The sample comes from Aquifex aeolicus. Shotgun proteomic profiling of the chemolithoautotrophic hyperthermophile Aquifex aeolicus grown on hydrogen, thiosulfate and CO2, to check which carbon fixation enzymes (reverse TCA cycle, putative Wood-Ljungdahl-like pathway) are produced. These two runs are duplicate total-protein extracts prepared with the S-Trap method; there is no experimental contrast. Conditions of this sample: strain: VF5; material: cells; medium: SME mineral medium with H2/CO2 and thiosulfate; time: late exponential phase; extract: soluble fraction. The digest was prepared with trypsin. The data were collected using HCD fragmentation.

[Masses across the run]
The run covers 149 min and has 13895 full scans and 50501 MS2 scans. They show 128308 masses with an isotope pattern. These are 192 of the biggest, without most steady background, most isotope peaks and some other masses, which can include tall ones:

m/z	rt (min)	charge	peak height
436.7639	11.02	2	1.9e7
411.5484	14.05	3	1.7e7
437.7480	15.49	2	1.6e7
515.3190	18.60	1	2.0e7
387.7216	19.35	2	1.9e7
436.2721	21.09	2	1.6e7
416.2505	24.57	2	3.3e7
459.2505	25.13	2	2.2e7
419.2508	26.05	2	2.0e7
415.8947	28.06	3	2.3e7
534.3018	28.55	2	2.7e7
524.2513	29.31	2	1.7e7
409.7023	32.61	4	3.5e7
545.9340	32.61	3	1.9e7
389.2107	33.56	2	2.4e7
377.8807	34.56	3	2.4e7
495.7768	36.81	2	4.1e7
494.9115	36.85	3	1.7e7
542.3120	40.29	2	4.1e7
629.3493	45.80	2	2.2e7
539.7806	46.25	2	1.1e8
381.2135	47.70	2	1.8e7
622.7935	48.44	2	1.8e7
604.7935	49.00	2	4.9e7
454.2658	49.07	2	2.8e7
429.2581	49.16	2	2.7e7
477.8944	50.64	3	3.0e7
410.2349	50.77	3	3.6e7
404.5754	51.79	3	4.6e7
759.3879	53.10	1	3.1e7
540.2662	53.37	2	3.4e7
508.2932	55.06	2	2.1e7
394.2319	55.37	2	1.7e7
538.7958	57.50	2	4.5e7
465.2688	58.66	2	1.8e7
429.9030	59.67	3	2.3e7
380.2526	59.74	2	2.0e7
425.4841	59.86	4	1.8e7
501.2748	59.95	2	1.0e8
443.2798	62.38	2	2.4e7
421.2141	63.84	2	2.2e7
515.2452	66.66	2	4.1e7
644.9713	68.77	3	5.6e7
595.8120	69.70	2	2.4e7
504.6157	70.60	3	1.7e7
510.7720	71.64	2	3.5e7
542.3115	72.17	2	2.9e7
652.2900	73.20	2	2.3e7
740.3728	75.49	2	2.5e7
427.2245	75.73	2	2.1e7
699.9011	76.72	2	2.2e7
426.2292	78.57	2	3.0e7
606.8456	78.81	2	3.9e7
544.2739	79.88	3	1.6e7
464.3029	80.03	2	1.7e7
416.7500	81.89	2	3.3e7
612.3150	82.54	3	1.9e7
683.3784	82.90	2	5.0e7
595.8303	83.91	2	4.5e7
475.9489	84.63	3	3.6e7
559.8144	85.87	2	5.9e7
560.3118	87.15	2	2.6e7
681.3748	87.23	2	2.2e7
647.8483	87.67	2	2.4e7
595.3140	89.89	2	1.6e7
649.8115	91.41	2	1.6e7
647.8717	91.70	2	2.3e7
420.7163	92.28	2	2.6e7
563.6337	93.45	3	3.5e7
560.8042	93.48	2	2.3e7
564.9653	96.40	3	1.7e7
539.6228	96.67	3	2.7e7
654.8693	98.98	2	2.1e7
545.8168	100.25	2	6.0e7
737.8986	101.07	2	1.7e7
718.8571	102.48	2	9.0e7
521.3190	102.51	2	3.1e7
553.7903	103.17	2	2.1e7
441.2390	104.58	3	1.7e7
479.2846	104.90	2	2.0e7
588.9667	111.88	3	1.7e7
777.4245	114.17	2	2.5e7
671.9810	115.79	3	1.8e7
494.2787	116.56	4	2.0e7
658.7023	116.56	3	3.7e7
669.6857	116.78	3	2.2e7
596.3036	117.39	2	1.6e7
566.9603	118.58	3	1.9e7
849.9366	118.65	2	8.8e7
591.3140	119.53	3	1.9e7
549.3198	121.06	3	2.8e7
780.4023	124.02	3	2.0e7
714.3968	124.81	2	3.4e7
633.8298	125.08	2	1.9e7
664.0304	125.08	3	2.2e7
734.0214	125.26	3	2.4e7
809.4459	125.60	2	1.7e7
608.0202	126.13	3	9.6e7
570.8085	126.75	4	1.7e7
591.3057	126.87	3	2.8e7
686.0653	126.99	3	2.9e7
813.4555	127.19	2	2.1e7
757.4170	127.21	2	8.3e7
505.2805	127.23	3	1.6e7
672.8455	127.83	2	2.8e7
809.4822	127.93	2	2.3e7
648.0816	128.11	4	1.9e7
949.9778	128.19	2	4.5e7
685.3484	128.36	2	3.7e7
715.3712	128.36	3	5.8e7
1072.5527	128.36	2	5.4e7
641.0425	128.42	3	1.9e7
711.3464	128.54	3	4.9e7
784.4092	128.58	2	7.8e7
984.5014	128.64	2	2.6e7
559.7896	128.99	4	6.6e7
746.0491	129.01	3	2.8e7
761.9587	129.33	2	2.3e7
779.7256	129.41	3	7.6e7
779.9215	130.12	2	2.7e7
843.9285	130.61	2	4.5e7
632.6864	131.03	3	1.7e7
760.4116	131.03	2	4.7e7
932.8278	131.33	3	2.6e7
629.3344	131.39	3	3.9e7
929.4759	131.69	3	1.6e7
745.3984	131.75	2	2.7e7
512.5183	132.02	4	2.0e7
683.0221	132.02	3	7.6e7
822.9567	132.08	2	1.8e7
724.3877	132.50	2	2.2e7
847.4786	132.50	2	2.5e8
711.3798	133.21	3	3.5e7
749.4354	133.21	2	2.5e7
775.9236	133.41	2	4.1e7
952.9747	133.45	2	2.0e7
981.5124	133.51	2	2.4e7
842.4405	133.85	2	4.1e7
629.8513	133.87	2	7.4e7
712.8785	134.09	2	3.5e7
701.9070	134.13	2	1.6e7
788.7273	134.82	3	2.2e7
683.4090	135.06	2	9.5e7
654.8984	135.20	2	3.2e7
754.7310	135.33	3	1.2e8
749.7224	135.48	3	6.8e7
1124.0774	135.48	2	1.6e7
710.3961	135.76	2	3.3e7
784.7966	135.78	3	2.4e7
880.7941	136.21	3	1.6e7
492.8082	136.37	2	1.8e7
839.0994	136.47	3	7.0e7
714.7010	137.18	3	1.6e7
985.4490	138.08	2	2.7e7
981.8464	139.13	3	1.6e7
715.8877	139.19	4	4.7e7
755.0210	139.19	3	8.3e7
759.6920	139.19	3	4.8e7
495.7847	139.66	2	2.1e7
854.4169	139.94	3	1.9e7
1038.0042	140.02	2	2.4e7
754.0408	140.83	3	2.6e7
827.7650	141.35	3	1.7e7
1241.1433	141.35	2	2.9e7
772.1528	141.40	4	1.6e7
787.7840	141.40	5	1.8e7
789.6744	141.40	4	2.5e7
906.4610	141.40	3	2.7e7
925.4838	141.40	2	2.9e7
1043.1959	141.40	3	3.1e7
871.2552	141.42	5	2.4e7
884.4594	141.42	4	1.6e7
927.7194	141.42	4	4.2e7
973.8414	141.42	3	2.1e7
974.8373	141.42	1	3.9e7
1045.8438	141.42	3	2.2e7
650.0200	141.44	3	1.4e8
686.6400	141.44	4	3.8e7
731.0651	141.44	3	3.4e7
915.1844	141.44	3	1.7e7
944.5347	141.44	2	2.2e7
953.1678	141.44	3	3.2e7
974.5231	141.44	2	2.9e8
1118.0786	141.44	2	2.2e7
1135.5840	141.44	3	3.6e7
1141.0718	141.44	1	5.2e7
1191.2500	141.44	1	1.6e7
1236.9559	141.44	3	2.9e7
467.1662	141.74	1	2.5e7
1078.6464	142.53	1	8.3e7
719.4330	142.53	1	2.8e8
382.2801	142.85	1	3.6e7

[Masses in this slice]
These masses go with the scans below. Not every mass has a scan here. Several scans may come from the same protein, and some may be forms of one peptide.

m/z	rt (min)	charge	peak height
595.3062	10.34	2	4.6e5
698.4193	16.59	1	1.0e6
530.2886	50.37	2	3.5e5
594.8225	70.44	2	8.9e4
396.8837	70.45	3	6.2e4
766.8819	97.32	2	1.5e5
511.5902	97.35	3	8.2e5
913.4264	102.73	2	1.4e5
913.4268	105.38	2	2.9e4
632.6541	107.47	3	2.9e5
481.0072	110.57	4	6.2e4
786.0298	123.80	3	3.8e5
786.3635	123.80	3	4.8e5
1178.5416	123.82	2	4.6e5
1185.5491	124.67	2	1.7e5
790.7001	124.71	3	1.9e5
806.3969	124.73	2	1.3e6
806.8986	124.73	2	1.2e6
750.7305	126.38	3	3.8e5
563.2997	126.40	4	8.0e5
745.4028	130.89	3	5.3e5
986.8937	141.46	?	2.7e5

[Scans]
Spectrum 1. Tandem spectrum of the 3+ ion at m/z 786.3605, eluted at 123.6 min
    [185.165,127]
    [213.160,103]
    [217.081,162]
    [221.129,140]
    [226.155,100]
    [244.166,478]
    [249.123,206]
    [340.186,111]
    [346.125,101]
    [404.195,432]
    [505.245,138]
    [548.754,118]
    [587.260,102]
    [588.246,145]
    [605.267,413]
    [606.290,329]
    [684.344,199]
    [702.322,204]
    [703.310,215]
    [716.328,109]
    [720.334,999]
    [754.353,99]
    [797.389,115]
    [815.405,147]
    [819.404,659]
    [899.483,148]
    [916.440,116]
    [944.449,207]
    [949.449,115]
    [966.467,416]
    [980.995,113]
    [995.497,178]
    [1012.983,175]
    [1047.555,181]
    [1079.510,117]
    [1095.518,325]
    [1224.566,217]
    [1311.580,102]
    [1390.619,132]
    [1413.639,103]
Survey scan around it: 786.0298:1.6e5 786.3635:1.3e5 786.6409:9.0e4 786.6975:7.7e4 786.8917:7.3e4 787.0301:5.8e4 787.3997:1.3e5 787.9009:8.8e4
Fragment assignments: internal SE at 217.081, a2 at 221.129, y2-H2O at 226.155, y2 at 244.166, b2 at 249.123, internal PLE at 340.186, internal SEE at 346.125, y3 at 404.195, y4 at 505.245, b6-H2O at 587.260, b6-NH3 at 588.246, b6 at 605.267, y5 at 606.290, b7 at 702.322, y6-NH3 at 703.310, y6 at 720.334, b8-H2O at 797.389, b8 at 815.405, y7 at 819.404, b9 at 944.449, y8-NH3 at 949.449, y8 at 966.467, y9 at 1095.518, y10 at 1224.566, y11 at 1311.580, b13 at 1390.619
Plausible peptides: {"FTGQGNPLETSEEFVNTTC(cam)PK selected as M+1": "high, 90%"}
Protein: Leucine--tRNA ligase subunit alpha (leuS, O66680)

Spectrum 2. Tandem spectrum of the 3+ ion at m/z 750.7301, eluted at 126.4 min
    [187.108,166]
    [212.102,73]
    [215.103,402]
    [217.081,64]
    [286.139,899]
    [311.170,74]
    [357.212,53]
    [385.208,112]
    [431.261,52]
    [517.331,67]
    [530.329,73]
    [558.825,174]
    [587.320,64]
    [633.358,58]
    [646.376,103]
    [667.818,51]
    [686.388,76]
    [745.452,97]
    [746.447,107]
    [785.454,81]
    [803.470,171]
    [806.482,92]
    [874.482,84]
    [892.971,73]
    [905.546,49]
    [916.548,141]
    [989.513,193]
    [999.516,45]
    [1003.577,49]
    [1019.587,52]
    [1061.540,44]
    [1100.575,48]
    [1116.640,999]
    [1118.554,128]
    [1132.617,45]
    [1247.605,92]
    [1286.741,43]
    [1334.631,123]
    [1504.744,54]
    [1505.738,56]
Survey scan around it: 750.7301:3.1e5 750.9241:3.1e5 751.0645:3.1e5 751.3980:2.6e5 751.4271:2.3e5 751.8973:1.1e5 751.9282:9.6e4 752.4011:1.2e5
Fragment assignments: y4 at 517.331, b5 at 633.358, y5 at 646.376, y11++ at 667.818, y6 at 745.452, b6 at 746.447, b7-H2O at 785.454, b7 at 803.470, y7 at 874.482, b8 at 916.548, y8 at 989.513, b9 at 1003.577, y18++ at 1061.540, y9 at 1118.554, b10 at 1132.617, y10 at 1247.605, y11 at 1334.631, y13 at 1504.744, b13 at 1505.738
Plausible peptides: {"KLLDYLGLSEEDEVEELKK": "very high, 99%"}
Protein: Leucine--tRNA ligase subunit alpha (leuS, O66680)
Another precursor seems to contribute: DVAVPNVYIVVGQK, charge 2, m/z 750.92; its peaks: b2 at 215.103, b3 at 286.139, b4 at 385.208, y4 at 431.261, y5 at 530.329, y8 at 905.546, y9 at 1019.587, y10 at 1116.640, y12 at 1286.741

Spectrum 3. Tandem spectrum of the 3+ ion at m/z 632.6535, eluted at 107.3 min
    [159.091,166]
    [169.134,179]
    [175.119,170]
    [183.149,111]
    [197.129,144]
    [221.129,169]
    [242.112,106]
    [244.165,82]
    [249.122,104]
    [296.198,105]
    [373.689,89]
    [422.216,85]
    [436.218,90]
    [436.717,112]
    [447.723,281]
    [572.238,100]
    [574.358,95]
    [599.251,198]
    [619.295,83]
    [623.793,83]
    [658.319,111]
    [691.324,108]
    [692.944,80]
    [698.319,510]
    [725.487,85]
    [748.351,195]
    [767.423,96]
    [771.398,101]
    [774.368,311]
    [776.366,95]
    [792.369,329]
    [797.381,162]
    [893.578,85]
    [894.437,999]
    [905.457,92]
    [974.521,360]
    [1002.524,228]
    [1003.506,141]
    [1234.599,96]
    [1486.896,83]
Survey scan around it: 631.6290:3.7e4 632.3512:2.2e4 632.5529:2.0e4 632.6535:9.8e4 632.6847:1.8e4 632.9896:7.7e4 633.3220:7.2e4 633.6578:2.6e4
Fragment assignments: imm. W at 159.091, internal PV-CO at 169.134, internal PV at 197.129, internal PVV at 296.198, b7-H2O++ at 436.218, y7++ at 447.723, y4 at 599.251, internal PVVYC(cam) at 619.295, b5 at 691.324, y5 at 698.319, b6-H2O at 774.368, b6 at 792.369, y6 at 797.381, y7 at 894.437, a8 at 974.521, b8 at 1002.524
Plausible peptides: {"QRYWGTPIPVVYC(cam)EK": "high, 90%"}
Protein: Leucine--tRNA ligase subunit alpha (leuS, O66680)

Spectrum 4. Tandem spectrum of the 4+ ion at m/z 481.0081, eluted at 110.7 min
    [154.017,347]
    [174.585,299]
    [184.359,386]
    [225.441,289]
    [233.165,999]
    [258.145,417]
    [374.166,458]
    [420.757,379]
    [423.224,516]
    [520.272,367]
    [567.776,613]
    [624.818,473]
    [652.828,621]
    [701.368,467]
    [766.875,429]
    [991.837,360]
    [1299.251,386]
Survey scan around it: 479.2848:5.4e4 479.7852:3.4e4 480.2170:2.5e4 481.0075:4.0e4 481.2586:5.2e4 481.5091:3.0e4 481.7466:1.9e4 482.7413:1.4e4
Fragment assignments: a2 at 233.165, y2-H2O at 258.145, y6-NH3++ at 374.166, y3 at 423.224, y4 at 520.272, y9++ at 567.776, y11++ at 652.828, b12++ at 701.368, y13++ at 766.875
Plausible peptides: {"FLKDLGLVRDDEPFEK": "high, 90%"}
Protein: Leucine--tRNA ligase subunit alpha (leuS, O66680)

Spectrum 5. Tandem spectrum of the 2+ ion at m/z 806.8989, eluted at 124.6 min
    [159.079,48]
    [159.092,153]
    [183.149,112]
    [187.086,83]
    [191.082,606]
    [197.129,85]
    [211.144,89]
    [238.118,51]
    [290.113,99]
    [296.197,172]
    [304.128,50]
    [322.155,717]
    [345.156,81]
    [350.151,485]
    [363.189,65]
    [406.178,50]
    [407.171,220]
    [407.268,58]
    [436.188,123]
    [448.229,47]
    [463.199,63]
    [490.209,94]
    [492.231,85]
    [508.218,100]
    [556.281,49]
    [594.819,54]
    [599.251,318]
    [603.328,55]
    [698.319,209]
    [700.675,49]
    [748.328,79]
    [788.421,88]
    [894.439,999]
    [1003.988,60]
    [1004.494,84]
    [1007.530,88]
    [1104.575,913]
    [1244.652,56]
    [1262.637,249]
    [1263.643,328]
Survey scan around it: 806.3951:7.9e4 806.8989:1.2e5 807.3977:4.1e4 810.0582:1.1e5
Fragment assignments: imm. W at 159.092, internal PI-CO at 183.149, internal PV at 197.129, internal PI at 211.144, internal PVV at 296.197, a2 at 322.155, internal WGT at 345.156, b2 at 350.151, b3 at 407.171, internal PIPV at 407.268, y3 at 436.188, b4-H2O at 490.209, b4 at 508.218, y4 at 599.251, y5 at 698.319, y7 at 894.439, y8 at 1007.530, y9 at 1104.575, y11 at 1262.637, y11 isotope at 1263.643
Plausible peptides: {"YWGTPIPVVYC(cam)EK selected as M+1": "very high, 99%"}
Protein: Leucine--tRNA ligase subunit alpha (leuS, O66680)

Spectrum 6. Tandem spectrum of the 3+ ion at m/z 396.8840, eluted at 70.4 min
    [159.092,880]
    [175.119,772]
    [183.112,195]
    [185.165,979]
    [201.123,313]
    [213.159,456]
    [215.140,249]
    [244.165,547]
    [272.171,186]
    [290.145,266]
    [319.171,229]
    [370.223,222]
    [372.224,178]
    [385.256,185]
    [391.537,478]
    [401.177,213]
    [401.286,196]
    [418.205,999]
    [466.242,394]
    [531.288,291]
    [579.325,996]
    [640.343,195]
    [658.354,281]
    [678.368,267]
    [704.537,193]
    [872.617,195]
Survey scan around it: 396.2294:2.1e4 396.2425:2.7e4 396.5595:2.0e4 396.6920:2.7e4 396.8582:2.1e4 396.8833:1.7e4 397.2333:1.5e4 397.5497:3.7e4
Fragment assignments: imm. W at 159.092, y1 at 175.119, y2 at 290.145, y3-NH3 at 401.177, y3 at 418.205, y4 at 531.288, b5-H2O at 640.343, b5 at 658.354
Plausible peptides: {"KITEWLQDR": "high, 90%"}
Protein: Leucine--tRNA ligase subunit alpha (leuS, O66680)

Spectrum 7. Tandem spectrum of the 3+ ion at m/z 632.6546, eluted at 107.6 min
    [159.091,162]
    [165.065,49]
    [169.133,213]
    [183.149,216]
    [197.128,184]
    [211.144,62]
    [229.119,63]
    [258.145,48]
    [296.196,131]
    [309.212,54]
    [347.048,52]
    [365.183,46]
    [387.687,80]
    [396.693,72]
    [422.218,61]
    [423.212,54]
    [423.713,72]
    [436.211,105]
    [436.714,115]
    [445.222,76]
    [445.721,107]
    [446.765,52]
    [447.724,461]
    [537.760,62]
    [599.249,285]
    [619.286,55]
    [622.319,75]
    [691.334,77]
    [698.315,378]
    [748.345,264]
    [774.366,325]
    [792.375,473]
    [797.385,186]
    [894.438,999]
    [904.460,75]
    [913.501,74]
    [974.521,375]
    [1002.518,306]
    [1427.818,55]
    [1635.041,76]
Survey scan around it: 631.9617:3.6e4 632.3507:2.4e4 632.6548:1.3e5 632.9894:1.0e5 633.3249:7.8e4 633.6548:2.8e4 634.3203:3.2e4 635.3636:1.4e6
Same precursor as scan 3 and at about the same time. Shared peaks include scan 3's b5, b6, b8, y4, y5, y6, y7 and y7++.
Fragment assignments: imm. W at 159.091, internal PV-CO at 169.133, internal PI-CO at 183.149, internal PV at 197.128, internal PI at 211.144, y2-H2O at 258.145, internal PVV at 296.196, b6-H2O++ at 387.687, b6++ at 396.693, b7-H2O++ at 436.211, b7-H2O++ isotope at 436.714, b7++ at 445.222, y7++ at 447.724, y4 at 599.249, b5 at 691.334, y5 at 698.315, b6-H2O at 774.366, b6 at 792.375, y6 at 797.385, y7 at 894.438, a8 at 974.521, b8 at 1002.518
Plausible peptides: {"QRYWGTPIPVVYC(cam)EK": "very high, 99%"}
Protein: Leucine--tRNA ligase subunit alpha (leuS, O66680)

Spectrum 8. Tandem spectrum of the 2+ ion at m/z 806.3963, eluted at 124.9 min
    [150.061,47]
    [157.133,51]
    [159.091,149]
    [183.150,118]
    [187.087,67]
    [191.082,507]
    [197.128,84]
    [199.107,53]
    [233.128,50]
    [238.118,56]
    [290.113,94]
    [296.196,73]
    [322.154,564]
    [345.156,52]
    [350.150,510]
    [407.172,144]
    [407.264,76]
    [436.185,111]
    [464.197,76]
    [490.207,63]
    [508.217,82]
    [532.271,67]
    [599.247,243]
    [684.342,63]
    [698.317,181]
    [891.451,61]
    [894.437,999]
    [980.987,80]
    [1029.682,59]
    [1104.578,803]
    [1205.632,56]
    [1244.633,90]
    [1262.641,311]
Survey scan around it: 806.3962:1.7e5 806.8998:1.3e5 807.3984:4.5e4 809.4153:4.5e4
Relative to scan 3, the neutral mass is about 284.16 Da lighter. Shared peaks include scan 3's y4, y5 and y7. Moved by the same mass: that scan's b5 to 407.172 (b3 here), b6 to 508.217 (b4 here).
Fragment assignments: imm. W at 159.091, internal PV at 197.128, internal TP at 199.107, internal PVV at 296.196, a2 at 322.154, internal WGT at 345.156, b2 at 350.150, b3 at 407.172, internal PIPV at 407.264, y3 at 436.185, b4-H2O at 490.207, b4 at 508.217, y4 at 599.247, y5 at 698.317, y7 at 894.437, y9 at 1104.578, y10 at 1205.632, y11-H2O at 1244.633, y11 at 1262.641
Plausible peptides: {"YWGTPIPVVYC(cam)EK": "very high, 99%"}
Protein: Leucine--tRNA ligase subunit alpha (leuS, O66680)

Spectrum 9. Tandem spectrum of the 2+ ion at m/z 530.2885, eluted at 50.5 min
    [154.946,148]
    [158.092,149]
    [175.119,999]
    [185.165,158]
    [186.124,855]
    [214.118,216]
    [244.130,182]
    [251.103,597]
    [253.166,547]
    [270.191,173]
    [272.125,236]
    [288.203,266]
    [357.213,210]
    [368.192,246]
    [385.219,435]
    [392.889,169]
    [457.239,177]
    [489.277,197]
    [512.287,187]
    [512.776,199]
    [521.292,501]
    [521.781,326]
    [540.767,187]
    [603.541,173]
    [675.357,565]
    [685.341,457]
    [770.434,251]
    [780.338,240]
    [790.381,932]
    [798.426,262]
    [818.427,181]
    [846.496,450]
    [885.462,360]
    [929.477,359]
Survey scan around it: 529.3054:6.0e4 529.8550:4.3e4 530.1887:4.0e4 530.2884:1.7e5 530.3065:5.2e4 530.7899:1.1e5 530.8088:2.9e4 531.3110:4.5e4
Fragment assignments: y1-NH3 at 158.092, y1 at 175.119, b2-NH3 at 253.166, b2 at 270.191, b3-NH3 at 368.192, b3 at 385.219, y4 at 489.277, y5 at 675.357, b5 at 685.341, a6 at 770.434, y6 at 790.381, b6 at 798.426, b7 at 885.462
Plausible peptides: {"LRDWNISR": "very high, 99%"}
Protein: Leucine--tRNA ligase subunit alpha (leuS, O66680)

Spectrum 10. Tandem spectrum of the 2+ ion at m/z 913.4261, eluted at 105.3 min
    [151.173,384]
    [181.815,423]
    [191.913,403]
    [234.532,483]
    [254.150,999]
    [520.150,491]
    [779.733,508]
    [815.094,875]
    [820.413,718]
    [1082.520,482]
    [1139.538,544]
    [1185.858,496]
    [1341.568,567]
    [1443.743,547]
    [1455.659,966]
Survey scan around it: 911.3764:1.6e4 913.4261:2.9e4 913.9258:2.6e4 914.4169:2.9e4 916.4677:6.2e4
Fragment assignments: b3-H2O at 254.150, y8 at 820.413, y10 at 1082.520, y11 at 1139.538, y13 at 1341.568
Plausible peptides: {"GTLVNSDGFDGLDSETAK": "low, 60%"}
Protein: Leucine--tRNA ligase subunit alpha (leuS, O66680), if the peptide is right

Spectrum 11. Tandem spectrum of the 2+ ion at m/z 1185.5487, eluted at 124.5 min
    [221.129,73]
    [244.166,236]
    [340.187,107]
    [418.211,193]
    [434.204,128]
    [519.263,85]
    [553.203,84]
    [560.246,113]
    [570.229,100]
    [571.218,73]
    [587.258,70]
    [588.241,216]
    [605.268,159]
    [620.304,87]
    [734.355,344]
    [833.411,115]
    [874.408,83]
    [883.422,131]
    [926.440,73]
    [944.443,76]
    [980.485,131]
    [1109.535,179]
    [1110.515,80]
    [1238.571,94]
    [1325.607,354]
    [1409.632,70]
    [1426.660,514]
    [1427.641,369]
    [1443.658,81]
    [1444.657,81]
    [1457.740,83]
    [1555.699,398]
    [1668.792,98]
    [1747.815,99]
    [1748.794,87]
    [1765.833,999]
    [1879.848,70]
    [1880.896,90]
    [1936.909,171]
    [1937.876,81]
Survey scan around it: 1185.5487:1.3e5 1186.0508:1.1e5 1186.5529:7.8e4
Fragment assignments: a2 at 221.129, y2 at 244.166, internal PLE at 340.187, y3 at 418.211, b4 at 434.204, y4 at 519.263, b6-H2O at 587.258, b6-NH3 at 588.241, b6 at 605.268, y5 at 620.304, y6 at 734.355, y7 at 833.411, y15-H2O++ at 874.408, y15++ at 883.422, b9-H2O at 926.440, b9 at 944.443, y8 at 980.485, y9 at 1109.535, y10 at 1238.571, y11 at 1325.607, y12-NH3 at 1409.632, y12 at 1426.660, y13 at 1555.699, y14 at 1668.792, y15-H2O at 1747.815, y15-NH3 at 1748.794, y15 at 1765.833, y16 at 1879.848, y17 at 1936.909
Plausible peptides: {"FTGQGNPLETSEEFVNTTC(pam)PK": "high, 90%"}
Protein: Leucine--tRNA ligase subunit alpha (leuS, O66680)

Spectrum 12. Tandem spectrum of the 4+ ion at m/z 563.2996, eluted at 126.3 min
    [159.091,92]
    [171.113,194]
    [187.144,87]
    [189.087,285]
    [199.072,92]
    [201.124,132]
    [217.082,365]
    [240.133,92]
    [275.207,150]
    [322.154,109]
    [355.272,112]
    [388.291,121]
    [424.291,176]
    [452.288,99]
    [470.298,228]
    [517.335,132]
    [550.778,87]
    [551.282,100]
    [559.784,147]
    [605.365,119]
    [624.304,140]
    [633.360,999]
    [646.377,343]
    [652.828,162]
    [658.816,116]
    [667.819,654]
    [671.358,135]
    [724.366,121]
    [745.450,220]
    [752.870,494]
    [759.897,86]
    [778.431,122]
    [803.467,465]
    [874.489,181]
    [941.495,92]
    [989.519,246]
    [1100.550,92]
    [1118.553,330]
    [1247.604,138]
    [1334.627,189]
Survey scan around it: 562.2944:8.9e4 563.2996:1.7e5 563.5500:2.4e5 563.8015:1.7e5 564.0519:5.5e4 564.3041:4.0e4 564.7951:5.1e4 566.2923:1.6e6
The same neutral mass as scan 2, at another charge and at about the same time. The peaks in common include scan 2's y5, y6, y7, y8, y9, y10, y11 and y11++.
Fragment assignments: internal LG at 171.113, internal SE-CO at 189.087, internal SE-H2O at 199.072, internal LS at 201.124, internal SE at 217.082, y2 at 275.207, b3 at 355.272, y3 at 388.291, b4-H2O at 452.288, b4 at 470.298, y4 at 517.335, y9-H2O++ at 550.778, y9-H2O++ isotope at 551.282, y9++ at 559.784, a5 at 605.365, y10++ at 624.304, b5 at 633.360, y5 at 646.377, y11-H2O++ at 658.816, y11++ at 667.819, y12++ at 724.366, y6 at 745.450, y13++ at 752.870, b7 at 803.467, y7 at 874.489, y8 at 989.519, y9-H2O at 1100.550, y9 at 1118.553, y10 at 1247.604, y11 at 1334.627
Plausible peptides: {"KLLDYLGLSEEDEVEELKK": "very high, 99%"}
Protein: Leucine--tRNA ligase subunit alpha (leuS, O66680)

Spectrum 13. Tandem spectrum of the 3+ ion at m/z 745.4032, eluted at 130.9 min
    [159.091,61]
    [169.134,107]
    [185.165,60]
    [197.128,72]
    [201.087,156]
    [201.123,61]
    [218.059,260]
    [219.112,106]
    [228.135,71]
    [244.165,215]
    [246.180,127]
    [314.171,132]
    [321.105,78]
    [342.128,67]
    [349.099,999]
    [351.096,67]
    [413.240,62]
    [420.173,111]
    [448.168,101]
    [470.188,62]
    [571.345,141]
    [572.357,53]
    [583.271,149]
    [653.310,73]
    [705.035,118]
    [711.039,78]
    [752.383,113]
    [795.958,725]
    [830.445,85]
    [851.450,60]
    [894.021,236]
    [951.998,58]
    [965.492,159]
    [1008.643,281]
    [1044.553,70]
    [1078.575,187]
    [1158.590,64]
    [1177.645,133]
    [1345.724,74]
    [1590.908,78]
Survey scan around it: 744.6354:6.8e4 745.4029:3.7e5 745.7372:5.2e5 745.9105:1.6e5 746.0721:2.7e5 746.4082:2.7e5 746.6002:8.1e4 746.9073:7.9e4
Fragment assignments: internal VP-CO at 169.134, internal VP at 197.128, b2 at 218.059, y2 at 246.180, a3 at 321.105, internal PED at 342.128, b3 at 349.099, a4 at 420.173, b4 at 448.168, internal PEDQ at 470.188, y5 at 571.345, internal PEDQL at 583.271, y14++ at 795.958, y16++ at 894.021, y9 at 1008.643, b19++ at 1044.553, y14 at 1590.908
Plausible peptides: {"C(cam)GMVPVPEDQLPVKLPLDVK": "high, 90%"}
Protein: Leucine--tRNA ligase subunit alpha (leuS, O66680)
Another precursor seems to contribute: EAIVINVVYDIDK, charge 2, m/z 745.91; its peaks: b2 at 201.087, b3 at 314.171, b4 at 413.240, y5 at 653.310, y6 at 752.383, y7 at 851.450, y8 at 965.492, y9 at 1078.575, y10 at 1177.645

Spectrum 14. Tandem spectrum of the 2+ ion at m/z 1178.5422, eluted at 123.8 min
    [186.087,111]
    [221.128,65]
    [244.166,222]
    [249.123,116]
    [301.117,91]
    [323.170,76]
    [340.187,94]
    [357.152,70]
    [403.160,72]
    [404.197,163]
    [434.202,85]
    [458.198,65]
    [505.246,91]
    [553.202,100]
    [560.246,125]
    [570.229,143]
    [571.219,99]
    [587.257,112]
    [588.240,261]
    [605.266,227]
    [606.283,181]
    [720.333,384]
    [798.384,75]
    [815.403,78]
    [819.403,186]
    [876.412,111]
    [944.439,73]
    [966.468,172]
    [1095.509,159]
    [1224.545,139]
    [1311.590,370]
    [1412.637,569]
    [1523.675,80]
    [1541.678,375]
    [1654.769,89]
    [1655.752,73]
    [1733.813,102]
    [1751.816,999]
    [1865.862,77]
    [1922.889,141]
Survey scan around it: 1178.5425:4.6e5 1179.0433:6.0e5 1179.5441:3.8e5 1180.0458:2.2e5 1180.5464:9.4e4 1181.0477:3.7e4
Relative to scan 11, this peptide measures about 14.01 Da lighter. The peaks in common include scan 11's b4, b6, b9 and y2. Moved by the same mass: scan 11's y3 to 404.197, y4 to 505.246, y5 to 606.283, y6 to 720.333, y7 to 819.403.
Fragment assignments: internal GQ at 186.087, a2 at 221.128, y2 at 244.166, b2 at 249.123, internal PLE at 340.187, internal GQGN at 357.152, y3 at 404.197, b4 at 434.202, y4 at 505.246, b6-H2O at 587.257, b6-NH3 at 588.240, b6 at 605.266, y5 at 606.283, y6 at 720.333, b8-NH3 at 798.384, b8 at 815.403, y7 at 819.403, y15++ at 876.412, b9 at 944.439, y8 at 966.468, y9 at 1095.509, y10 at 1224.545, y11 at 1311.590, y12 at 1412.637, y13-H2O at 1523.675, y13 at 1541.678, y14 at 1654.769, y15-H2O at 1733.813, y15 at 1751.816, y16 at 1865.862, y17 at 1922.889
Plausible peptides: {"FTGQGNPLETSEEFVNTTC(cam)PK": "very high, 99%"}
Protein: Leucine--tRNA ligase subunit alpha (leuS, O66680)

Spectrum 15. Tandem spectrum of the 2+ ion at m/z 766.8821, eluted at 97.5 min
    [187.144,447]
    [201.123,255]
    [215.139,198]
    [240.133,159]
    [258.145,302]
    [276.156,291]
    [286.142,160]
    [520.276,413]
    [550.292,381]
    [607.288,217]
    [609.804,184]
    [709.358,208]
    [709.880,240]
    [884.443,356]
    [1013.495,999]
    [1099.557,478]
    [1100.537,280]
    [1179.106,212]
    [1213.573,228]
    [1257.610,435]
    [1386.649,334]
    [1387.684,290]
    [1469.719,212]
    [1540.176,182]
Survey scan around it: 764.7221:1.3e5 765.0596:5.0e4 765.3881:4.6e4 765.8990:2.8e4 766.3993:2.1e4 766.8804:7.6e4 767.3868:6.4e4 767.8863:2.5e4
Fragment assignments: a2 at 201.123, a3 at 258.145, y2 at 276.156, b3 at 286.142, y4 at 520.276, y12++ at 709.358, b8 at 884.443, b9 at 1013.495, b11 at 1257.610, b12 at 1386.649
Plausible peptides: {"DLGLVRDDEPFEK": "very high, 99%"}
Protein: Leucine--tRNA ligase subunit alpha (leuS, O66680)

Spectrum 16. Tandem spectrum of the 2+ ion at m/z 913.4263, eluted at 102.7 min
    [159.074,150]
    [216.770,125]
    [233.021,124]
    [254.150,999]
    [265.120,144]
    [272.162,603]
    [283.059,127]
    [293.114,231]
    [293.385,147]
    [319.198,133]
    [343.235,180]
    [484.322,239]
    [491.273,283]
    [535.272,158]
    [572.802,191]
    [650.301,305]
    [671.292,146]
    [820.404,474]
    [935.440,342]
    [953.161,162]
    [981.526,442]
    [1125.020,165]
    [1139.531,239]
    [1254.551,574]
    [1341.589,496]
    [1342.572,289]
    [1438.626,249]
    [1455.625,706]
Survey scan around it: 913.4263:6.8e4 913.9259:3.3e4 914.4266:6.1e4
Fragment assignments: b2 at 159.074, b3-H2O at 254.150, b3 at 272.162, y3 at 319.198, y5 at 535.272, y6 at 650.301, y13++ at 671.292, y8 at 820.404, y9 at 935.440, y11 at 1139.531, y12 at 1254.551, y13 at 1341.589, y14 at 1455.625
Plausible peptides: {"GTLVNSDGFDGLDSETAK": "very high, 99%"}
Protein: Leucine--tRNA ligase subunit alpha (leuS, O66680)

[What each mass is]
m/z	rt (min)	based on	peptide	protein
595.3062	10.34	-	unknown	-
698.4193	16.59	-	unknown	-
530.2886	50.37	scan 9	LRDWNISR	leuS
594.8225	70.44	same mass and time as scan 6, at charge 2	KITEWLQDR	leuS
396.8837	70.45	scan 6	KITEWLQDR	leuS
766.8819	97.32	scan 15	DLGLVRDDEPFEK	leuS
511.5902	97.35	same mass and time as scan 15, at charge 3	DLGLVRDDEPFEK	leuS
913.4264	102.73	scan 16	GTLVNSDGFDGLDSETAK	leuS
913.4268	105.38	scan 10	GTLVNSDGFDGLDSETAK (uncertain)	leuS, if the peptide is right
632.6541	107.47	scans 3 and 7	QRYWGTPIPVVYC(cam)EK	leuS
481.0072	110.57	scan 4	FLKDLGLVRDDEPFEK	leuS
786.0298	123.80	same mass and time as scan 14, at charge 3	FTGQGNPLETSEEFVNTTC(cam)PK	leuS
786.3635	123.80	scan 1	FTGQGNPLETSEEFVNTTC(cam)PK selected as M+1	leuS
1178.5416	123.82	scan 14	FTGQGNPLETSEEFVNTTC(cam)PK	leuS
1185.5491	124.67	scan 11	FTGQGNPLETSEEFVNTTC(pam)PK	leuS
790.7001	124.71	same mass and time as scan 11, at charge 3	FTGQGNPLETSEEFVNTTC(pam)PK	leuS
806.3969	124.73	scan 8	YWGTPIPVVYC(cam)EK	leuS
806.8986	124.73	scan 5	YWGTPIPVVYC(cam)EK selected as M+1	leuS
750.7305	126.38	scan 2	KLLDYLGLSEEDEVEELKK	leuS
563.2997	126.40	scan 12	KLLDYLGLSEEDEVEELKK	leuS
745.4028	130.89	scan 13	C(cam)GMVPVPEDQLPVKLPLDVK	leuS
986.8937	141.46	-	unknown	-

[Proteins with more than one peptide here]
- Scans 1, 2, 3, 4, 5, 6, 7, 8, 9, 11, 12, 13, 14, 15 and 16: 10 peptides of Leucine--tRNA ligase subunit alpha (leuS, O66680). These scans cover residues 405-422, 424-432, 443-506, 575-590 and 606-624 of its 634 residues. Scan 10 may belong here too.